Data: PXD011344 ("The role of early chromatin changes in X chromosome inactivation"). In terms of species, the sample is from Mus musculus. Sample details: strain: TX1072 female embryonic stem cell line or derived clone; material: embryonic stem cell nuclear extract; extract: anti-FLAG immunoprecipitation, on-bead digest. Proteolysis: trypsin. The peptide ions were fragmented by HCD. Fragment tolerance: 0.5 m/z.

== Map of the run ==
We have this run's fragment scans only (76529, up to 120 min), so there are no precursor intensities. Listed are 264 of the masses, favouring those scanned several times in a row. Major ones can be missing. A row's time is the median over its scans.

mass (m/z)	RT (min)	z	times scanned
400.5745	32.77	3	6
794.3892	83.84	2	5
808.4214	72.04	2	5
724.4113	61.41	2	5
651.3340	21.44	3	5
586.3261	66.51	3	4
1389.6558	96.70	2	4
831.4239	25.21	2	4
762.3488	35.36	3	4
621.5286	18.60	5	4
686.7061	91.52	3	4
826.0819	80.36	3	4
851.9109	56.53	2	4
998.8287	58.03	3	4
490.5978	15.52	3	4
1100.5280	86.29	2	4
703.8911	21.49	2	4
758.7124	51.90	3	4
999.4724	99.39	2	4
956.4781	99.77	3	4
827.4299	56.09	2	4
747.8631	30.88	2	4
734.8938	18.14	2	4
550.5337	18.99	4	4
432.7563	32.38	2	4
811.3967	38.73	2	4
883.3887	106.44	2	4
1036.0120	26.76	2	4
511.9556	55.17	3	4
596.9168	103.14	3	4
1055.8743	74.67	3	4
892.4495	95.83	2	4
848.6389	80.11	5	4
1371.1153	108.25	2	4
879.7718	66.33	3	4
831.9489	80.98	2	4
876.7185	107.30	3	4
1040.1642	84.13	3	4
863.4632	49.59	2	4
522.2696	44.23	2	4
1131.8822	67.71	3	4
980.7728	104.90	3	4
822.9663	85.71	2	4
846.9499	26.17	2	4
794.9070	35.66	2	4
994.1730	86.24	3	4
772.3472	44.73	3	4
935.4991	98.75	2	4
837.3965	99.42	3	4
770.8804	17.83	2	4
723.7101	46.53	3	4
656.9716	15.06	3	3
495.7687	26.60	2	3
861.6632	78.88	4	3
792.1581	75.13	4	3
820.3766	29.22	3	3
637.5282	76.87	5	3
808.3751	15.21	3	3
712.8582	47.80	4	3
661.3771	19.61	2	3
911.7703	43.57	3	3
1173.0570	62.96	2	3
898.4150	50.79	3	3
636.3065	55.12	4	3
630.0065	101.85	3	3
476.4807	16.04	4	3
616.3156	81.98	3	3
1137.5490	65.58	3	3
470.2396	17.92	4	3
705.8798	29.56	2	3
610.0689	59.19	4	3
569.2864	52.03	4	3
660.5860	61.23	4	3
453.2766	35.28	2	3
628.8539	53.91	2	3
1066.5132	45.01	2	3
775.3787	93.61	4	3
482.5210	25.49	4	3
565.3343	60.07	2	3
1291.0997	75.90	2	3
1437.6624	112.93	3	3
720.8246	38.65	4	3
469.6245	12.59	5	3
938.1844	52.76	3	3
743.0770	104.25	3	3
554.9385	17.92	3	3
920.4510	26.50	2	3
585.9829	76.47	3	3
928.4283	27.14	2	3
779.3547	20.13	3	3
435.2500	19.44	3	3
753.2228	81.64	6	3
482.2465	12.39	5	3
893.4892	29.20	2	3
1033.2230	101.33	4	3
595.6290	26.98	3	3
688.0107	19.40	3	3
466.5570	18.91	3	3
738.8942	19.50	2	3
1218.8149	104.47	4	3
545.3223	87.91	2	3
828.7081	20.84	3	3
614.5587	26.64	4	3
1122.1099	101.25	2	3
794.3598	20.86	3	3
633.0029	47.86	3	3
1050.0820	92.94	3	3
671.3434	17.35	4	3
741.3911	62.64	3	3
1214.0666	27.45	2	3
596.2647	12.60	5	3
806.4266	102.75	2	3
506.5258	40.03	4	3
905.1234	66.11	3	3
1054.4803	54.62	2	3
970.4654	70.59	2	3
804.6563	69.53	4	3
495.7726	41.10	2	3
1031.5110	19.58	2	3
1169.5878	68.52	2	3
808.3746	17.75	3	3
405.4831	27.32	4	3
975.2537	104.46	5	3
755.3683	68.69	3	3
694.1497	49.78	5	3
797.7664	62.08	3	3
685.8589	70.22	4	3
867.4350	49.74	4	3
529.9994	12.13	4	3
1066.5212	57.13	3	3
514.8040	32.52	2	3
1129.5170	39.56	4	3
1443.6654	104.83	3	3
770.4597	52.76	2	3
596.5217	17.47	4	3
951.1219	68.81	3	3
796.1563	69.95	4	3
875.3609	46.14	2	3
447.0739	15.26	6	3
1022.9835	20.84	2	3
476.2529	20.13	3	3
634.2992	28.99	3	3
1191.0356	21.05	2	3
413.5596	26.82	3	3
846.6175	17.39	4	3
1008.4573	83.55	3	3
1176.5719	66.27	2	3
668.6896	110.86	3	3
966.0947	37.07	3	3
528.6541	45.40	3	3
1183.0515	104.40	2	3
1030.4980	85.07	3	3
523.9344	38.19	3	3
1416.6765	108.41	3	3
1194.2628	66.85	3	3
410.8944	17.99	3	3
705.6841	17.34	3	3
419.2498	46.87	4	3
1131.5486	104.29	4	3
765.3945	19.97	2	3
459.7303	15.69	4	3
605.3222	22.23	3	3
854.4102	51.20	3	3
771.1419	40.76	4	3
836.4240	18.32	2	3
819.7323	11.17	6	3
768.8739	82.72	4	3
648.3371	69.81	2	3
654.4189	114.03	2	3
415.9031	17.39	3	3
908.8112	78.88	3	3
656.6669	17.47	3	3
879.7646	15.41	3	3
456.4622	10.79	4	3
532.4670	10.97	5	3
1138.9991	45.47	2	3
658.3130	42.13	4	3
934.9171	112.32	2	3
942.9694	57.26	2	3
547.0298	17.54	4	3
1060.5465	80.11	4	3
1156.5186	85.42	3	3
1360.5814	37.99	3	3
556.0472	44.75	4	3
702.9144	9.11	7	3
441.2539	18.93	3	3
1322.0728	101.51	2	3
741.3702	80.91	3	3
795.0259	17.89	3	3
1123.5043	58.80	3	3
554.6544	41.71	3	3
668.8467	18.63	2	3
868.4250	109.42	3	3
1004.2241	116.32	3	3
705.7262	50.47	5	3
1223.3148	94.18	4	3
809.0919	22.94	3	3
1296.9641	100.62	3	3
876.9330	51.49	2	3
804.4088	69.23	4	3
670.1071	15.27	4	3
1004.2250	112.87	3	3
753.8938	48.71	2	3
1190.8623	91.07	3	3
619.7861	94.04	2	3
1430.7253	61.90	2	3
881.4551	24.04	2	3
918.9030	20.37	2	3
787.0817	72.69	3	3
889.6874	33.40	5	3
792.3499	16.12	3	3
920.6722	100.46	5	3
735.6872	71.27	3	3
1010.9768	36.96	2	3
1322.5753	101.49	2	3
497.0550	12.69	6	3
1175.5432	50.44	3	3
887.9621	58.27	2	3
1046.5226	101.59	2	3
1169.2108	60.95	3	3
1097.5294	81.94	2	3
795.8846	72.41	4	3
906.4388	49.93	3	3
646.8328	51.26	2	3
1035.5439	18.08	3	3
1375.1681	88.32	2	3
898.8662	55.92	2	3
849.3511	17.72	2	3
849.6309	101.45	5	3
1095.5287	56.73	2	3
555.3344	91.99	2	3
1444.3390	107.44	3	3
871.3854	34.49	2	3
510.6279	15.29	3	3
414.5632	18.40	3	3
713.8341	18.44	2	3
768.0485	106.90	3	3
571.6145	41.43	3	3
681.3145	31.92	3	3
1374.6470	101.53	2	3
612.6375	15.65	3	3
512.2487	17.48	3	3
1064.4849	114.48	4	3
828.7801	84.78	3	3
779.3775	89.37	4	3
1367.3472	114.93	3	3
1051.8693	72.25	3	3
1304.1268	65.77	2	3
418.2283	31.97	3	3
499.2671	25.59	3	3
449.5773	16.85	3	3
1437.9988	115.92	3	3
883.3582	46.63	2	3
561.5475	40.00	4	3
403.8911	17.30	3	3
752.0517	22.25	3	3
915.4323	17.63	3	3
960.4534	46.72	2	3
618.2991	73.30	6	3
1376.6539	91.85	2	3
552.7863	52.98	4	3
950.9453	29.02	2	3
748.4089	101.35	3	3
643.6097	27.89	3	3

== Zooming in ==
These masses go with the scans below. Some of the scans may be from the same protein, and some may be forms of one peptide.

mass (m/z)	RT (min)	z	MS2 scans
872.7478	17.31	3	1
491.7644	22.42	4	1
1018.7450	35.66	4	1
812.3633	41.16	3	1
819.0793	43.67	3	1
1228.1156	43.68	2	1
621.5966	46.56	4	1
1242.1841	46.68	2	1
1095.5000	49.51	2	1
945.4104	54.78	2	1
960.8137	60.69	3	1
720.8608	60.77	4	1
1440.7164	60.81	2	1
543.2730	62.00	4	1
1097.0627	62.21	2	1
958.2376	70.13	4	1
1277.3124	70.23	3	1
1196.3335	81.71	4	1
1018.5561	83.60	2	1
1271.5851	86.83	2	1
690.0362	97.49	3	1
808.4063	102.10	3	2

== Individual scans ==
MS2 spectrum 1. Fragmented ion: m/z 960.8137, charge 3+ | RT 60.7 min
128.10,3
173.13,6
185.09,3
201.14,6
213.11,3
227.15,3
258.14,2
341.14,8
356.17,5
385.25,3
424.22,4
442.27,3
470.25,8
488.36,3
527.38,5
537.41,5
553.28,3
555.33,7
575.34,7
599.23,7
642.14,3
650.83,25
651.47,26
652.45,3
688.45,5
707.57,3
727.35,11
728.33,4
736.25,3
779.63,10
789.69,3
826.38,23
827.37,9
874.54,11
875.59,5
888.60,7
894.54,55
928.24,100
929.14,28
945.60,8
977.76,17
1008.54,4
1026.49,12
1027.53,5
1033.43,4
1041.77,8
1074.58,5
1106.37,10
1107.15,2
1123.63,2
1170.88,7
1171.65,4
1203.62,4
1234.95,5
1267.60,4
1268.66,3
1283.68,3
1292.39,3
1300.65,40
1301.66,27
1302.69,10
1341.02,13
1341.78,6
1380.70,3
Proposed peptide: VTPDQEEQVPSISGLPEEAGELSGGKAR
Certainty: 0.99
Alternative assignments: none
Peak identities:
928.24 y19++
894.54 y26+++
1300.65 y13
1301.66 y13 isotope
650.83 y13++
977.76 y20++
1341.02 y26++
1026.49 b9
727.35 y15-NH3++ or y15-H2O++
874.54 y9
779.63 y16++
1106.37 y22++
470.25 y5-H2O
945.60 y10
1041.77 y21++
575.34 y6
173.13 a2
201.14 b2
1074.58 y11
688.45 y7
1027.53 b9 isotope
356.17 y3-H2O
875.59 y9 isotope
1203.62 y12
1008.54 b9-H2O
488.36 y5
707.57 y14++
385.25 a4
1292.39 y25++
1123.63 b10

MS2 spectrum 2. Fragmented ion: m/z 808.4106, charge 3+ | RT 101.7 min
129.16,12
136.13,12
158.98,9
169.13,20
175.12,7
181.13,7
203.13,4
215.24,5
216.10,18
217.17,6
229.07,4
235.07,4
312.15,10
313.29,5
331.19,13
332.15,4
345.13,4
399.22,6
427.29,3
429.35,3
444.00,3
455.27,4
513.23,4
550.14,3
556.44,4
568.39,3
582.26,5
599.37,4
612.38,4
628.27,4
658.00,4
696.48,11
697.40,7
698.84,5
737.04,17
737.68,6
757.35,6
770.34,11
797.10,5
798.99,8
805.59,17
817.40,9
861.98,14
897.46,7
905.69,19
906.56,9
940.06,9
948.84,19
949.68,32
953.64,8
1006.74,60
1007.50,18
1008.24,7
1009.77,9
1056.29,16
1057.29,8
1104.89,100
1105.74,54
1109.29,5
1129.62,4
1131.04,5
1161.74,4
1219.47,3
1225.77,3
Proposed peptide: SQPVDSSLAFPWTFPFGIDRR
Certainty: 0.99
Alternative assignments: none
Peak identities:
1104.89 y19++
1006.74 y17++
905.69 y15++
948.84 y16++
216.10 b2
737.04 y19+++
805.59 y13++
1056.29 y18++
861.98 y14++
331.19 y2
770.34 y12++
696.48 y11++
940.06 y16-H2O++
158.98 imm. W
175.12 y1
1129.62 b11
556.44 b11-H2O++
599.37 y5-NH3

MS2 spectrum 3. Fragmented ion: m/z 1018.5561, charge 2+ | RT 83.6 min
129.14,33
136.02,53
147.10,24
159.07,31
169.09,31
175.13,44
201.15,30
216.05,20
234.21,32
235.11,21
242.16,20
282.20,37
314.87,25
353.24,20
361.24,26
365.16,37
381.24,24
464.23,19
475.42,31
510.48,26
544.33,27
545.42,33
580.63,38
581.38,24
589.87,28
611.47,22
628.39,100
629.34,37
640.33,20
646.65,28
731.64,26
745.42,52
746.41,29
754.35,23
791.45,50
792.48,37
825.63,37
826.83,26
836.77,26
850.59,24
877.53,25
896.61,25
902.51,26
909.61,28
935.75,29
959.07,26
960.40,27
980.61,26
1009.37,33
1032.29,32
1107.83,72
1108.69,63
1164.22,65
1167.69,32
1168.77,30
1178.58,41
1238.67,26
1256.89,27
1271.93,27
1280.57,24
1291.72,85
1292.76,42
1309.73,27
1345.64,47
Proposed peptide: RYAICSALAASALPALVMSK
Certainty: 0.99
Alternative assignments: none
Peak identities:
1291.72 b13
136.02 imm. Y
745.42 y7
1292.76 b13 isotope
1178.58 b12
365.16 y3
1009.37 precursor-H2O++
129.14 a1
234.21 y2
746.41 y7 isotope
589.87 b12++
544.33 y11++
147.10 y1
464.23 y4

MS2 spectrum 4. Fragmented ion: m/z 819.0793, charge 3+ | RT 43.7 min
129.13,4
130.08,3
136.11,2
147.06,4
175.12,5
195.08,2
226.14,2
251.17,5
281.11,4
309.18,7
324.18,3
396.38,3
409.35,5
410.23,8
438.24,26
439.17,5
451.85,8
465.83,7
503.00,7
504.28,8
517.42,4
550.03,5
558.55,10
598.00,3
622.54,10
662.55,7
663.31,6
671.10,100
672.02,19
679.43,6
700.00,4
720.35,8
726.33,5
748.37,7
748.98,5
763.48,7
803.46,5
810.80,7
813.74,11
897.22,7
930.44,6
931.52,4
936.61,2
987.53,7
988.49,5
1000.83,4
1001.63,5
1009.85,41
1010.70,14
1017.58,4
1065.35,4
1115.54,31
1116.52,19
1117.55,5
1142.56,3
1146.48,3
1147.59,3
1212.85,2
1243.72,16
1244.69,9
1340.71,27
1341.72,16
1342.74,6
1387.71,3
Proposed peptide: GGGHEPQGPLGQPPEEELERLTK
Certainty: 0.99
Alternative assignments: none
Peak identities:
671.10 y11++
1009.85 y18++
1115.54 b12
1340.71 y11
438.24 b5
1116.52 b12 isotope
1341.72 y11 isotope
1243.72 y10
622.54 y10++
558.55 b12++
1244.69 y10 isotope
410.23 a5
720.35 b8
465.83 b10++
763.48 y13++
309.18 b4
987.53 b11
930.44 b10
439.17 b5 isotope
988.49 b11 isotope
409.35 b9++
147.06 y1
129.13 y1-H2O
1017.58 y8
517.42 y4
931.52 b10 isotope
1142.56 y20++

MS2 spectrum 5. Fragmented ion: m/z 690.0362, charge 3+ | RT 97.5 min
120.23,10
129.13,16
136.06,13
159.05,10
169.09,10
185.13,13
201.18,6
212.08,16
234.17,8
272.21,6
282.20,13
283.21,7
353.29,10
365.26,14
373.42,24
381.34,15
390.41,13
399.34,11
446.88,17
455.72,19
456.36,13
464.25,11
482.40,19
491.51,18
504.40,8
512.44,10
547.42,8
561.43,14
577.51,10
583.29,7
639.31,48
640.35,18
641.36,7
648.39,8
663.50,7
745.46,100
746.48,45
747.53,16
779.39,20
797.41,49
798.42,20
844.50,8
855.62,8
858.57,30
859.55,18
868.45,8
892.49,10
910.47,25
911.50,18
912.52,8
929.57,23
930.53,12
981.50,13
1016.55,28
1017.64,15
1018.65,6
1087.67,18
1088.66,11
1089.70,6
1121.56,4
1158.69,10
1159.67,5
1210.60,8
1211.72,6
Compared with scan 3, the neutral mass is about 31.99 Da heavier. Recurring here: that scan's y2, y3, y4 and y7. Moved by the same mass: that scan's b12 to 1210.60.
Proposed peptide: RYAIC[Dioxidation]SALAASALPALVMSK
Certainty: 0.85
Alternative assignments: other, 0.15
Peak identities:
745.46 y7
797.41 b7
639.31 b5
858.57 y8
1016.55 y10
910.47 b8
373.42 y7++
929.57 y9
798.42 b7 isotope
779.39 b7-H2O
455.72 b8++
911.50 b8 isotope
491.51 b9++
1087.67 y11
640.35 b5 isotope
859.55 y8 isotope
129.13 a1 or y1-H2O
1017.64 y10 isotope
561.43 b11-H2O++
365.26 y3
981.50 b9
136.06 imm. Y
930.53 y9 isotope
1088.66 y11 isotope
464.25 y4
399.34 b7++
892.49 b8-H2O
1158.69 y12
648.39 y6
504.40 b4
234.17 y2
1210.60 b12
1211.72 b12 isotope
1159.67 y12 isotope
1121.56 b11-H2O

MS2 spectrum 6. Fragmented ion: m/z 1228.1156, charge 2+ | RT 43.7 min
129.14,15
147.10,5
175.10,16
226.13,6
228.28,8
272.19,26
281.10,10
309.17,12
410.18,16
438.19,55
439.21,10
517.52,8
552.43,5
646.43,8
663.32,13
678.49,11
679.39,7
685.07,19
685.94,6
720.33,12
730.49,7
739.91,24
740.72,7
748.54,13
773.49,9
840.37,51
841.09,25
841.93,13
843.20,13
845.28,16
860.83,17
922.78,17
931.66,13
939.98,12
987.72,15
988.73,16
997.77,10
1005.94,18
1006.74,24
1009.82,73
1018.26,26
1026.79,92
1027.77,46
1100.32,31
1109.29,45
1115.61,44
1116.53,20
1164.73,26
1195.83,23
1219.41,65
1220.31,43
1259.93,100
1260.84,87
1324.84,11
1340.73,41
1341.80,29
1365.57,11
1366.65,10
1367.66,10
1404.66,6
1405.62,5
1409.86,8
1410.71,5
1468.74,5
The same neutral mass as scan 4, at another charge and at about the same time. Shared peaks include scan 4's b5, b8, b11, b12, y1, y4, y11 and y18++.
Proposed peptide: GGGHEPQGPLGQPPEEELERLTK
Certainty: 0.90
Alternative assignments: none
Peak identities:
1009.82 y18++
1219.41 precursor-H2O++
438.19 b5
1115.61 b12
1340.73 y11
1341.80 y11 isotope
1116.53 b12 isotope
410.18 a5
987.72 b11
129.14 y1-H2O
663.32 b7
720.33 b8
309.17 b4
281.10 a4
439.21 b5 isotope
517.52 y4
1468.74 y12
147.10 y1

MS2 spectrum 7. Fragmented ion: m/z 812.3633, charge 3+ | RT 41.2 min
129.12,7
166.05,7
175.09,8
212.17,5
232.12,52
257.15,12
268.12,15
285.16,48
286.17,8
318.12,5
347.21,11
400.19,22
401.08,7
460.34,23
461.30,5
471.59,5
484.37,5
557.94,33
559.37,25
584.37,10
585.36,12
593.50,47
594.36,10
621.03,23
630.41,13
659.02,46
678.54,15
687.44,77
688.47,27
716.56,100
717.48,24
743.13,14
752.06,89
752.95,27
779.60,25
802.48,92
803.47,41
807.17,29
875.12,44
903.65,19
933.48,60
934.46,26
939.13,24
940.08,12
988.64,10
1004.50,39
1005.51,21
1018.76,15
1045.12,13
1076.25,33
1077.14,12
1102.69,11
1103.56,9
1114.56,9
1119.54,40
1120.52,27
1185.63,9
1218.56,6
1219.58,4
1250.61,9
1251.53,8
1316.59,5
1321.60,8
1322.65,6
Proposed peptide: FHDKRDAEDAMDAMDGAVLDGR
Certainty: 0.99
Alternative assignments: none
Peak identities:
716.56 b12++
802.48 y8
752.06 b13++
687.44 y7
933.48 y9
232.12 y2
285.16 b2
593.50 b10++
659.02 b11++
875.12 b15++
803.47 y8 isotope
1119.54 y11
1004.50 y10
557.94 b9++
1076.25 y20++
1120.52 y11 isotope
688.47 y7 isotope
934.46 y9 isotope
559.37 y5
939.13 b17++
460.34 y4
400.19 b3
1005.51 y10 isotope
903.65 b16++
1018.76 y19++
1045.12 b19++
630.41 y6
257.15 a2
347.21 y3
1102.69 b20++
988.64 b18++
1250.61 y12
1185.63 b10
1114.56 b9
1321.60 y13
175.09 y1
1251.53 y12 isotope
401.08 b3 isotope
1322.65 y13 isotope
1316.59 b11
461.30 y4 isotope

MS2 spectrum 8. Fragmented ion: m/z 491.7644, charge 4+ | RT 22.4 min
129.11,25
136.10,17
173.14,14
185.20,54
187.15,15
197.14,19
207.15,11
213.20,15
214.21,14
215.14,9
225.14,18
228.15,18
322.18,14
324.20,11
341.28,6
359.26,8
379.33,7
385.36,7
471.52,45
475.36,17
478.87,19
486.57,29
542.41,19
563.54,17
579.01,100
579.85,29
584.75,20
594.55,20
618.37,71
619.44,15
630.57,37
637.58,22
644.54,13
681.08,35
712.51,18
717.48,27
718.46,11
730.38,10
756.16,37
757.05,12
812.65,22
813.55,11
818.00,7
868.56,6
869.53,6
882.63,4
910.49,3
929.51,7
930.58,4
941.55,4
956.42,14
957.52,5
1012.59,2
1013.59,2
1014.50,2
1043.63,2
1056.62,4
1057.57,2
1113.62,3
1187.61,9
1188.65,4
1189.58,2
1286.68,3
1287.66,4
Proposed peptide: IVQLSHVMDSHVSERVK
Certainty: 0.99
Alternative assignments: none
Peak identities:
618.37 y5
185.20 a2
471.52 y8++
756.16 y13++
717.48 y6 or b13++
129.11 y1-H2O
812.65 y14++
594.55 y10++
584.75 y15+++
478.87 b13+++
712.51 y12++
228.15 y2-H2O
475.36 y12+++
213.20 b2
619.44 y5 isotope
324.20 b3-NH3
1187.61 y10
359.26 y6++
385.36 y3-NH3
341.28 b3
1056.62 y9
1188.65 y10 isotope
941.55 y8
1286.68 y11
1057.57 y9 isotope

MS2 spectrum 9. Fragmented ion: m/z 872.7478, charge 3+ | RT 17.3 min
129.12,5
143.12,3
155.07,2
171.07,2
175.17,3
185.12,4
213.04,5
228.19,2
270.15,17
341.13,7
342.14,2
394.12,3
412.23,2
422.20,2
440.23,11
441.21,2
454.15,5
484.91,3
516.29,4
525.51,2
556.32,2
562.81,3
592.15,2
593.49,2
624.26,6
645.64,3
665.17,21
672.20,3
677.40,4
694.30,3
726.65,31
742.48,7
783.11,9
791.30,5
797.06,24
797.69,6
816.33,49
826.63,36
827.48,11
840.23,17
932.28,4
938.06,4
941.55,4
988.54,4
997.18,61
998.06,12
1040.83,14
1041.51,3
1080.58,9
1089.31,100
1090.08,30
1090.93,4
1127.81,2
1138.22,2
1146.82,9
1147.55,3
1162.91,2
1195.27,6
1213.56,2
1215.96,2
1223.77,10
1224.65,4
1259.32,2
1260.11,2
Proposed peptide: VAGPDPSPEDSPNQRTPEPEAAQAR
Certainty: 0.99
Alternative assignments: none
Peak identities:
1089.31 y20++
997.18 y18++
816.33 y23+++
826.63 y15++
726.65 y20+++
797.06 y22+++
665.17 y18+++
1040.83 y19++
440.23 b5
1223.77 y23++
783.11 y14++
1146.82 y21++
742.48 y7
1195.27 y22++
624.26 b7
677.40 y12++
938.06 b18++
516.29 y5
175.17 y1
143.12 a2
484.91 y9++
171.07 b2
1259.32 y24++
422.20 b5-H2O
441.21 b5 isotope

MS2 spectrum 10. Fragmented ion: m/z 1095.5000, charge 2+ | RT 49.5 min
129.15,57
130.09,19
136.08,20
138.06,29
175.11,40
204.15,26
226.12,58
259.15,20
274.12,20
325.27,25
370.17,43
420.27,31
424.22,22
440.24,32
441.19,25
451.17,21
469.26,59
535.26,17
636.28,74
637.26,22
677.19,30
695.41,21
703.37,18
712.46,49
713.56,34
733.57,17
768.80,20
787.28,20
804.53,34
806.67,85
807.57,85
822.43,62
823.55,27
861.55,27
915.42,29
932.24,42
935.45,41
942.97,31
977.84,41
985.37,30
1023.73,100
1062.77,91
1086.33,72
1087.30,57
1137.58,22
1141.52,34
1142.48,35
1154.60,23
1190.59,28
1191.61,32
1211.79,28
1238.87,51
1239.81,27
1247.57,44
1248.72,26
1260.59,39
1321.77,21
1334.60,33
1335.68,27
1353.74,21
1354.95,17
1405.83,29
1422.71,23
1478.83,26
Proposed peptide: SGPQVDQGSSGPASLWTDSGEK
Certainty: 0.99
Alternative assignments: none
Peak identities:
1023.73 y20++
636.28 y6
1086.33 precursor-H2O++
822.43 y7
469.26 b5
129.15 y1-H2O
712.46 b7
1247.57 y12
370.17 b4
935.45 y8
1334.60 y13
420.27 y4
915.42 a10
1190.59 y11
823.55 y7 isotope
861.55 y17++
1335.68 y13 isotope
1478.83 y15
1248.72 y12 isotope
637.26 y6 isotope
451.17 b5-H2O
695.41 b7-NH3
259.15 y2-NH3
535.26 y5

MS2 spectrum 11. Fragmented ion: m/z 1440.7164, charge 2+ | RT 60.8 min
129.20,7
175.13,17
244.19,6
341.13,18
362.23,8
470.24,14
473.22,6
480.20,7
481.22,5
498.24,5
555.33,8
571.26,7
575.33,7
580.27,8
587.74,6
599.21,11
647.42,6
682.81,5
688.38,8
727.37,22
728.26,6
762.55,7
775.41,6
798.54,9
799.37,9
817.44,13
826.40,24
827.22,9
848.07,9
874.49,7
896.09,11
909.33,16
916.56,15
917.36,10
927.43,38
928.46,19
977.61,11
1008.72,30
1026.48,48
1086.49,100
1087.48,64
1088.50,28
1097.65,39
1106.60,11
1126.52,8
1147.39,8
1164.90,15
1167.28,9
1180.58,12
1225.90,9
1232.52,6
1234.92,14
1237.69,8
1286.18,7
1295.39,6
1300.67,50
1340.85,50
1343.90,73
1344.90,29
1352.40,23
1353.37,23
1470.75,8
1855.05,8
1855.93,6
The same neutral mass as scan 1, in a different charge state and at about the same time. Shared peaks include that scan's b9, y6, y7, y9, y13, y20++ and y26++.
Proposed peptide: VTPDQEEQVPSISGLPEEAGELSGGKAR
Certainty: 0.90
Alternative assignments: none
Peak identities:
1340.85 y26++
1300.67 y13
1026.48 b9
927.43 b8
175.13 y1
909.33 b8-H2O
1234.92 y24++
470.24 y5-H2O
817.44 y8
977.61 y20++
799.37 b7
1470.75 y15
688.38 y7
1855.05 y19
874.49 y9
575.33 y6
1855.93 y19 isotope

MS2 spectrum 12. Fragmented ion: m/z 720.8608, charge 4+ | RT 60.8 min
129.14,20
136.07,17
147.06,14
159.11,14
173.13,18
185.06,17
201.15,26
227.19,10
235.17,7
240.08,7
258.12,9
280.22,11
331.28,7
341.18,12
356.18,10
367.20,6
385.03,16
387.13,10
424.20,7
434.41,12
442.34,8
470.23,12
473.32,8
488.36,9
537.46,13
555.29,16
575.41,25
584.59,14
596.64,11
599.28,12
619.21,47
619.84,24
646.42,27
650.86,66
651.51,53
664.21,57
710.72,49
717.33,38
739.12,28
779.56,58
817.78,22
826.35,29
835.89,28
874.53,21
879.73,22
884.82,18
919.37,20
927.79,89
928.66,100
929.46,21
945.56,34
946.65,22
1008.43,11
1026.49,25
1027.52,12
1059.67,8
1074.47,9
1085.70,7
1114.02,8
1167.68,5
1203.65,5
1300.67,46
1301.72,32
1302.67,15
The same neutral mass as scan 11, at another charge and at about the same time. The peaks in common include that scan's b9, y6, y9 and y13.
Proposed peptide: VTPDQEEQVPSISGLPEEAGELSGGKAR
Certainty: 0.99
Alternative assignments: none
Peak identities:
927.79 y19++ or y27+++
650.86 y13++
779.56 y16++
619.21 y19+++
1300.67 y13
945.56 y10
1301.72 y13 isotope
835.89 y17++
201.15 b2
1026.49 b9
575.41 y6
946.65 y10 isotope
879.73 y18++
874.53 y9
173.13 a2
1027.52 b9 isotope
280.22 b3-H2O
1008.43 b9-H2O
1074.47 y11
488.36 y5
473.32 y10++
1203.65 y12

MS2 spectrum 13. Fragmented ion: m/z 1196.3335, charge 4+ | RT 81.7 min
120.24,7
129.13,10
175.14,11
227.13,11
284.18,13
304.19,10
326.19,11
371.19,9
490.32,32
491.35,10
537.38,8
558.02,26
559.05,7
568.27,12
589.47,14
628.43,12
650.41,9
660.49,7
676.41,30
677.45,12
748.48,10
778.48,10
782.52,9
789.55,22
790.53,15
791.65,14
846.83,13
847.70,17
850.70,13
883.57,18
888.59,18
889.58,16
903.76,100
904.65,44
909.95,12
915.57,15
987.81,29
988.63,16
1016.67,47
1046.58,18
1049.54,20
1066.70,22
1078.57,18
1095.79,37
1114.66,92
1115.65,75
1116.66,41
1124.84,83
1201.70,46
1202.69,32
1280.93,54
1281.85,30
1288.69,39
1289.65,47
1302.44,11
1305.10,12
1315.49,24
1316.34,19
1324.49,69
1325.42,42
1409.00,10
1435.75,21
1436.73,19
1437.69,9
Proposed peptide: not identified

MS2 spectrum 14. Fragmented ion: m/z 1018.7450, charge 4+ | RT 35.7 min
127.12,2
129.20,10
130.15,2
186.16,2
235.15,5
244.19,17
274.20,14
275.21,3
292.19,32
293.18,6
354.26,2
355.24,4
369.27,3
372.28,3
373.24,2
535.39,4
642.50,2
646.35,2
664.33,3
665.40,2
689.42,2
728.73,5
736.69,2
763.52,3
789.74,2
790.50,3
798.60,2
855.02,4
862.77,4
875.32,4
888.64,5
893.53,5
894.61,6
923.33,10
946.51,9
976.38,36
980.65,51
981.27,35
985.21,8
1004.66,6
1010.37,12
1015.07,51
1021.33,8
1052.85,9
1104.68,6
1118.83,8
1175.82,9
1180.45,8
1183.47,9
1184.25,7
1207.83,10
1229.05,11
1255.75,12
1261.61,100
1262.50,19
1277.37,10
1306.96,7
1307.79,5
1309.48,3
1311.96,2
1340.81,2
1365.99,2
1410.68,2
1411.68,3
Proposed peptide: GPHPSSTVGLEEDSGKESSSPVALKGQGQGFQASAEYQPK
Certainty: 0.99
Alternative assignments: none
Peak identities:
976.38 b20-H2O++ or b20-NH3++
292.19 b3
244.19 y2
274.20 b3-H2O
1277.37 b38+++
129.20 y1-H2O
1052.85 y20++
1183.47 y23++
1021.33 y9
985.21 b20++
1118.83 b23++
893.53 y8
535.39 y4
355.24 y3-NH3
763.52 b8
372.28 y3
354.26 y3-H2O
1311.96 y25++
1410.68 y13
127.12 a2

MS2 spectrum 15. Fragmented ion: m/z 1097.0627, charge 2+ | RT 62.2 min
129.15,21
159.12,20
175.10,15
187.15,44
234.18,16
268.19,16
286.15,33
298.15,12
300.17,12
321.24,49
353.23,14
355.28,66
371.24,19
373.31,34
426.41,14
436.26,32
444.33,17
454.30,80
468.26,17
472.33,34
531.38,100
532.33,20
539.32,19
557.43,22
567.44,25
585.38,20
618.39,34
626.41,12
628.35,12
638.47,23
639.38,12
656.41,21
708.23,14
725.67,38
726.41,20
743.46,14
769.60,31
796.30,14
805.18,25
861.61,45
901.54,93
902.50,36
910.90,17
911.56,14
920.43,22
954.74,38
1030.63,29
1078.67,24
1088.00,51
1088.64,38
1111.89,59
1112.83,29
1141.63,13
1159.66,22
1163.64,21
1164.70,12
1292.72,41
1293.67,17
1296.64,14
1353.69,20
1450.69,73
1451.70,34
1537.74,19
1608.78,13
Proposed peptide: CPAEAVTPAGLTKTGAPSPASLGP
Certainty: 0.98
Alternative assignments: none
Peak identities:
454.30 b5-H2O
1111.89 b12
1088.00 precursor-H2O++
861.61 y19++
954.74 y11
725.67 y8
373.31 y4
472.33 b5
286.15 y3
769.60 b8
1112.83 b12 isotope
444.33 y5 or a5
426.41 y5-H2O
628.35 y7

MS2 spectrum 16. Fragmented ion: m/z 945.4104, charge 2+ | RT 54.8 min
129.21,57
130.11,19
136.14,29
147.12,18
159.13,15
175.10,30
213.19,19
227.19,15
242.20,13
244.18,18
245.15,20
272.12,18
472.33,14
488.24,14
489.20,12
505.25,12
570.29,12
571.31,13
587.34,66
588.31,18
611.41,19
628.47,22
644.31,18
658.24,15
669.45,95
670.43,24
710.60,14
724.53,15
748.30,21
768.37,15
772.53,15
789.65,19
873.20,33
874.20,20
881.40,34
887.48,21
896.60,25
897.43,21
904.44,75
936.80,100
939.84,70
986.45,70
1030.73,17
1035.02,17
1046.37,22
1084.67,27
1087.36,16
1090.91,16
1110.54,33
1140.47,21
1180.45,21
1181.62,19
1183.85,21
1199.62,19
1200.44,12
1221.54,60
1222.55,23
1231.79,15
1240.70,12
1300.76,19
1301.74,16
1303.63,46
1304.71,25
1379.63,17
Proposed peptide: RDAEDAMDAMDGAVLD[Dehydrated]GR
Certainty: 0.80
Alternative assignments: other, 0.20
Peak identities:
936.80 precursor-H2O++
669.45 y7
904.44 b8
986.45 y10
587.34 b5
1221.54 b11
129.21 a1
1303.63 y13
175.10 y1
1304.71 y13 isotope
670.43 y7 isotope
1222.55 b11 isotope
887.48 b8-NH3
611.41 b11++
244.18 a2
272.12 b2
588.31 b5 isotope
658.24 b6
488.24 b9++
472.33 b4
570.29 b5-NH3

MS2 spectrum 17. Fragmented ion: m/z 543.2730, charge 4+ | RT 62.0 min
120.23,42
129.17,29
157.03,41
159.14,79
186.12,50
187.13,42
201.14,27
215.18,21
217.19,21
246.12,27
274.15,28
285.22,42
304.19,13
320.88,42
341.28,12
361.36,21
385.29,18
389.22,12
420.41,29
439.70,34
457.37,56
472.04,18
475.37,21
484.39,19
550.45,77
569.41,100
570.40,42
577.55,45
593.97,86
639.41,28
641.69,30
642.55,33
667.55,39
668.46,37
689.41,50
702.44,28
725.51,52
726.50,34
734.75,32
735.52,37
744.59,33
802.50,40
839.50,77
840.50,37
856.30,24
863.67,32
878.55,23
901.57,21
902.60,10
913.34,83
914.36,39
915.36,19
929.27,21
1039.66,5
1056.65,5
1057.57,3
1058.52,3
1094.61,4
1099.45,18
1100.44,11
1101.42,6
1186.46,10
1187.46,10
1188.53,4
Proposed peptide: VTLMEQWENSLHGLDKNR
Certainty: 0.99
Alternative assignments: none
Peak identities:
159.14 imm. W
839.50 y7
577.55 y10++
157.03 y1-H2O
840.50 y7 isotope
734.75 y12++ or b12++
863.67 y14++
641.69 y11++
420.41 y7++
702.44 y6 or b6
201.14 b2
929.27 y15++
385.29 y10+++
1039.66 y9

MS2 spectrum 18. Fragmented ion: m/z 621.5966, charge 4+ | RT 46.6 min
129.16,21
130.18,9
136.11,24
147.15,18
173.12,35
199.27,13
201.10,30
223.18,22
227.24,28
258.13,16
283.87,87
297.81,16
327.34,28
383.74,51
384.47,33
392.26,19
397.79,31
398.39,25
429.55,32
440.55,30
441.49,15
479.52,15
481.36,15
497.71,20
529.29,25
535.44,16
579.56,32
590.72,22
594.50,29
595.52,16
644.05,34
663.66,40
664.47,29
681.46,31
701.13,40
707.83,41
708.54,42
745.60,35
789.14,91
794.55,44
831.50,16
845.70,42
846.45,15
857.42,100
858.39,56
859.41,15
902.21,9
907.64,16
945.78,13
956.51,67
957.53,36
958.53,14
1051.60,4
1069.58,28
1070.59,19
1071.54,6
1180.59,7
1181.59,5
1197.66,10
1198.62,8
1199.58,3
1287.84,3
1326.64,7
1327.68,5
Proposed peptide: RKPVLSLLSYEQLVAQEHGTSK
Certainty: 0.99
Alternative assignments: none
Peak identities:
857.42 y8
789.14 y14++
956.51 y9
858.39 y8 isotope
794.55 b7
845.70 y15++
707.83 b12++
663.66 y12++
957.53 y9 isotope
745.60 y13++
644.05 b11++
579.56 b10++
681.46 b6
397.79 b7++
594.50 b5
1069.58 y10
529.29 y5
136.11 imm. Y
129.16 a1 or y1-H2O
497.71 b9++ or y13+++
1070.59 y10 isotope
392.26 y4
147.15 y1
297.81 b5++
907.64 b8
535.44 y10++
481.36 b4
945.78 y17++
1197.66 y11
902.21 y16++
1198.62 y11 isotope
1326.64 y12
1180.59 y11-NH3
1181.59 y11-NH3 isotope
1327.68 y12 isotope

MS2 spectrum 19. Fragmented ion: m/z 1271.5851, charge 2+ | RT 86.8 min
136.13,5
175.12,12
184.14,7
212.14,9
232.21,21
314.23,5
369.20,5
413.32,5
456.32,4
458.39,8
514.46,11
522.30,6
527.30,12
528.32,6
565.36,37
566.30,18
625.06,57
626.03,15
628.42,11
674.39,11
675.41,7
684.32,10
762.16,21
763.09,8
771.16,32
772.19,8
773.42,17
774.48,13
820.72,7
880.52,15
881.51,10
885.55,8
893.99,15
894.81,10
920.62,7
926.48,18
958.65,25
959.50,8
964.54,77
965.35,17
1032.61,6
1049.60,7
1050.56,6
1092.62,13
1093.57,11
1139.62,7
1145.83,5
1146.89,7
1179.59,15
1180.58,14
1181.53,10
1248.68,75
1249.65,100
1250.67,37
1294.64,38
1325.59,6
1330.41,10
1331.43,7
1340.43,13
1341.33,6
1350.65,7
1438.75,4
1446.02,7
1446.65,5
Proposed peptide: GGPPFAFVEFEDPRDAEDAVYGR at M+1
Certainty: 0.55
Alternative assignments: other, 0.45
Peak identities:
1248.68 y11
625.06 y11++
565.36 y5
232.21 y2
566.30 y5 isotope
773.42 b8
880.52 y8
527.30 b6
175.12 y1
674.39 b7
881.51 y8 isotope
212.14 b3
184.14 a3
1049.60 b10
820.72 y14++
528.32 b6 isotope
1032.61 b10-NH3
136.13 imm. Y
456.32 b5

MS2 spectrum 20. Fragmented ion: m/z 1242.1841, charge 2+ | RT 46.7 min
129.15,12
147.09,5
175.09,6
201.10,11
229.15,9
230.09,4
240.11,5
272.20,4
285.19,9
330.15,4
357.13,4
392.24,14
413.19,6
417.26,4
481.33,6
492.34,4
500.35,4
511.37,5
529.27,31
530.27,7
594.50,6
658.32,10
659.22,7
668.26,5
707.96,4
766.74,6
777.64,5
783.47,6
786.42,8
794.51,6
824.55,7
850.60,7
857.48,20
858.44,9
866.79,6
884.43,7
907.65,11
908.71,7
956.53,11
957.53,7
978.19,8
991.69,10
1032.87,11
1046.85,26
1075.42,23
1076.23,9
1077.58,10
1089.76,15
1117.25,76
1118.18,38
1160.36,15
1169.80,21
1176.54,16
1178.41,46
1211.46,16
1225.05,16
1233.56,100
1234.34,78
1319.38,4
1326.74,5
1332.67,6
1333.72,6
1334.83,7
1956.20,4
Same neutral mass as scan 18, in a different charge state and at about the same time. Recurring here: scan 18's b8, b12++, y1, y4, y5, y8, y9 and y12.
Proposed peptide: RKPVLSLLSYEQLVAQEHGTSK
Certainty: 0.99
Alternative assignments: none
Peak identities:
1233.56 precursor-H2O++
529.27 y5
1046.85 b18++
1075.42 b19++
857.48 y8
1160.36 b21-H2O++
392.24 y4
129.15 a1 or y1-H2O
956.53 y9
907.65 b8
658.32 y6
285.19 b2
858.44 y8 isotope
978.19 b17++
786.42 y7
908.71 b8 isotope
957.53 y9 isotope
530.27 y5 isotope
794.51 b7
481.33 b4
594.50 b5
511.37 y5-H2O
1326.74 y12
147.09 y1
777.64 b7-NH3
707.96 b12++

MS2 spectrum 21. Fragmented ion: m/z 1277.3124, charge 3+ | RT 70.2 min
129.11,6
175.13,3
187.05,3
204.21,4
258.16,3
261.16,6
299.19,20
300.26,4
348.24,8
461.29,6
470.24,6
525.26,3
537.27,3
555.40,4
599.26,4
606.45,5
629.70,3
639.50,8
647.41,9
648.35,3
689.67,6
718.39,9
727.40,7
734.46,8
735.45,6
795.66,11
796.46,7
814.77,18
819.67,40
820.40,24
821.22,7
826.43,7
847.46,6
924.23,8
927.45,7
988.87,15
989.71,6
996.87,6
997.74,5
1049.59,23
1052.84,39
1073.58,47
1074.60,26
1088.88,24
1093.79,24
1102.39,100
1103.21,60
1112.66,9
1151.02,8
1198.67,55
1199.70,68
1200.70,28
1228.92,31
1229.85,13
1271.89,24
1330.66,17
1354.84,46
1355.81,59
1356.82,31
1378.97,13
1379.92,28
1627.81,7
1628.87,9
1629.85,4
Proposed peptide: AARPPLQWEKVTPDQEEQVPSISGLPEEAGELSGGK
Certainty: 0.99
Alternative assignments: none
Peak identities:
1102.39 b19++
1073.58 y11
1052.84 b18++
1228.92 b35+++
1074.60 y11 isotope
1049.59 b9
299.19 b3
814.77 y17++
1330.66 y14
988.87 b17++
1378.97 b25++
795.66 b14++
718.39 y8
647.41 y7
1628.87 y17 isotope
734.46 b7
1151.02 b20++
924.23 b16++
348.24 y4
1627.81 y17
847.46 y9
689.67 b12++
129.11 y1-H2O
461.29 y5
261.16 y3
606.45 b6
204.21 y2
525.26 b9++
648.35 y7 isotope
537.27 y11++
187.05 y2-NH3

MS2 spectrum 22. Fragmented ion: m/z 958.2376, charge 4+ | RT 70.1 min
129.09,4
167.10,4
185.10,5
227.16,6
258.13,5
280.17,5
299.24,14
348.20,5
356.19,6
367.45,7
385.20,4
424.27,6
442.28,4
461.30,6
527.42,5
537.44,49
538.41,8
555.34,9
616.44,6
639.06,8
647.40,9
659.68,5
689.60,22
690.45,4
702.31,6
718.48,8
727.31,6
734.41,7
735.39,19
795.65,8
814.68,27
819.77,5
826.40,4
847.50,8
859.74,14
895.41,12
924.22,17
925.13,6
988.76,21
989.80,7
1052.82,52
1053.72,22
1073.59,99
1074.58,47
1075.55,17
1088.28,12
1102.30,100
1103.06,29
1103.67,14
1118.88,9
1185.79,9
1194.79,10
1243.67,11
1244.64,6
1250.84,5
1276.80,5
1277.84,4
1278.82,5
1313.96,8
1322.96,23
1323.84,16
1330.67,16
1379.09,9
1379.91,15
The same neutral mass as scan 21, at another charge and at about the same time. Shared peaks include scan 21's y5, y7, y8, y9, y11, y11++, y14 and y17++.
Proposed peptide: AARPPLQWEKVTPDQEEQVPSISGLPEEAGELSGGK
Certainty: 0.99
Alternative assignments: none
Peak identities:
1102.30 b19++
1073.59 y11
1052.82 b18++
537.44 y11++
1074.58 y11 isotope
814.68 y17++
1322.96 b24++
689.60 b12++
988.76 b17++
735.39 b19+++
924.22 b16++
1330.67 y14
299.24 b3
859.74 b15++
1243.67 y13
647.40 y7
1379.09 b25++
847.50 y9
718.48 y8
639.06 b11++
795.65 b14++
734.41 b7
461.30 y5
1244.64 y13 isotope
424.27 y9++
348.20 y4
1276.80 b11
1250.84 b22++
129.09 y1-H2O

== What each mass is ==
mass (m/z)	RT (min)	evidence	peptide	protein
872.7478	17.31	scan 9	VAGPDPSPEDSPNQRTPEPEAAQAR	Sowahb
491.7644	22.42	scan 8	IVQLSHVMDSHVSERVK	Plekhg3
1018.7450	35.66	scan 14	GPHPSSTVGLEEDSGKESSSPVALKGQGQGFQASAEYQPK	Plekhg3
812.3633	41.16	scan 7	FHDKRDAEDAMDAMDGAVLDGR	Srsf2
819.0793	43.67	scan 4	GGGHEPQGPLGQPPEEELERLTK	Trip6
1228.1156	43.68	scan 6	GGGHEPQGPLGQPPEEELERLTK	Trip6
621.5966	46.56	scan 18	RKPVLSLLSYEQLVAQEHGTSK	Plekhg3
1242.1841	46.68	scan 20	RKPVLSLLSYEQLVAQEHGTSK	Plekhg3
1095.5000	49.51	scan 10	SGPQVDQGSSGPASLWTDSGEK	Chtf18
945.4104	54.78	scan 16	RDAEDAMDAMDGAVLD[Dehydrated]GR (uncertain)	Srsf2, if the peptide is right
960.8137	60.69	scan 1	VTPDQEEQVPSISGLPEEAGELSGGKAR	Plekhg3
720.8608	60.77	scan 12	VTPDQEEQVPSISGLPEEAGELSGGKAR	Plekhg3
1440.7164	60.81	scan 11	VTPDQEEQVPSISGLPEEAGELSGGKAR	Plekhg3
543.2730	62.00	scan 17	VTLMEQWENSLHGLDKNR	Syde2
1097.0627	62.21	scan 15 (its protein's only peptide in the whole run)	CPAEAVTPAGLTKTGAPSPASLGP	Mast1 (rests on one peptide)
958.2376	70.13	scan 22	AARPPLQWEKVTPDQEEQVPSISGLPEEAGELSGGK	Plekhg3
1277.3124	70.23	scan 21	AARPPLQWEKVTPDQEEQVPSISGLPEEAGELSGGK	Plekhg3
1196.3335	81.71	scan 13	unknown	-
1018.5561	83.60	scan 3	RYAICSALAASALPALVMSK	Rpl4
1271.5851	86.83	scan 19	GGPPFAFVEFEDPRDAEDAVYGR at M+1 (uncertain)	Srsf1, if the peptide is right
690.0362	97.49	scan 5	RYAIC[Dioxidation]SALAASALPALVMSK	Rpl4
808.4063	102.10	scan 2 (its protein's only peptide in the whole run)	SQPVDSSLAFPWTFPFGIDRR	Zbtb44 (rests on one peptide)

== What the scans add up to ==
- Scans 1, 8, 11, 12, 14, 18, 20, 21 and 22: 5 peptides of Pleckstrin homology domain-containing family G member 3 (Plekhg3, Q4VAC9). These scans cover residues 1027-1043, 1062-1121 and 1272-1311 of its 1341 residues.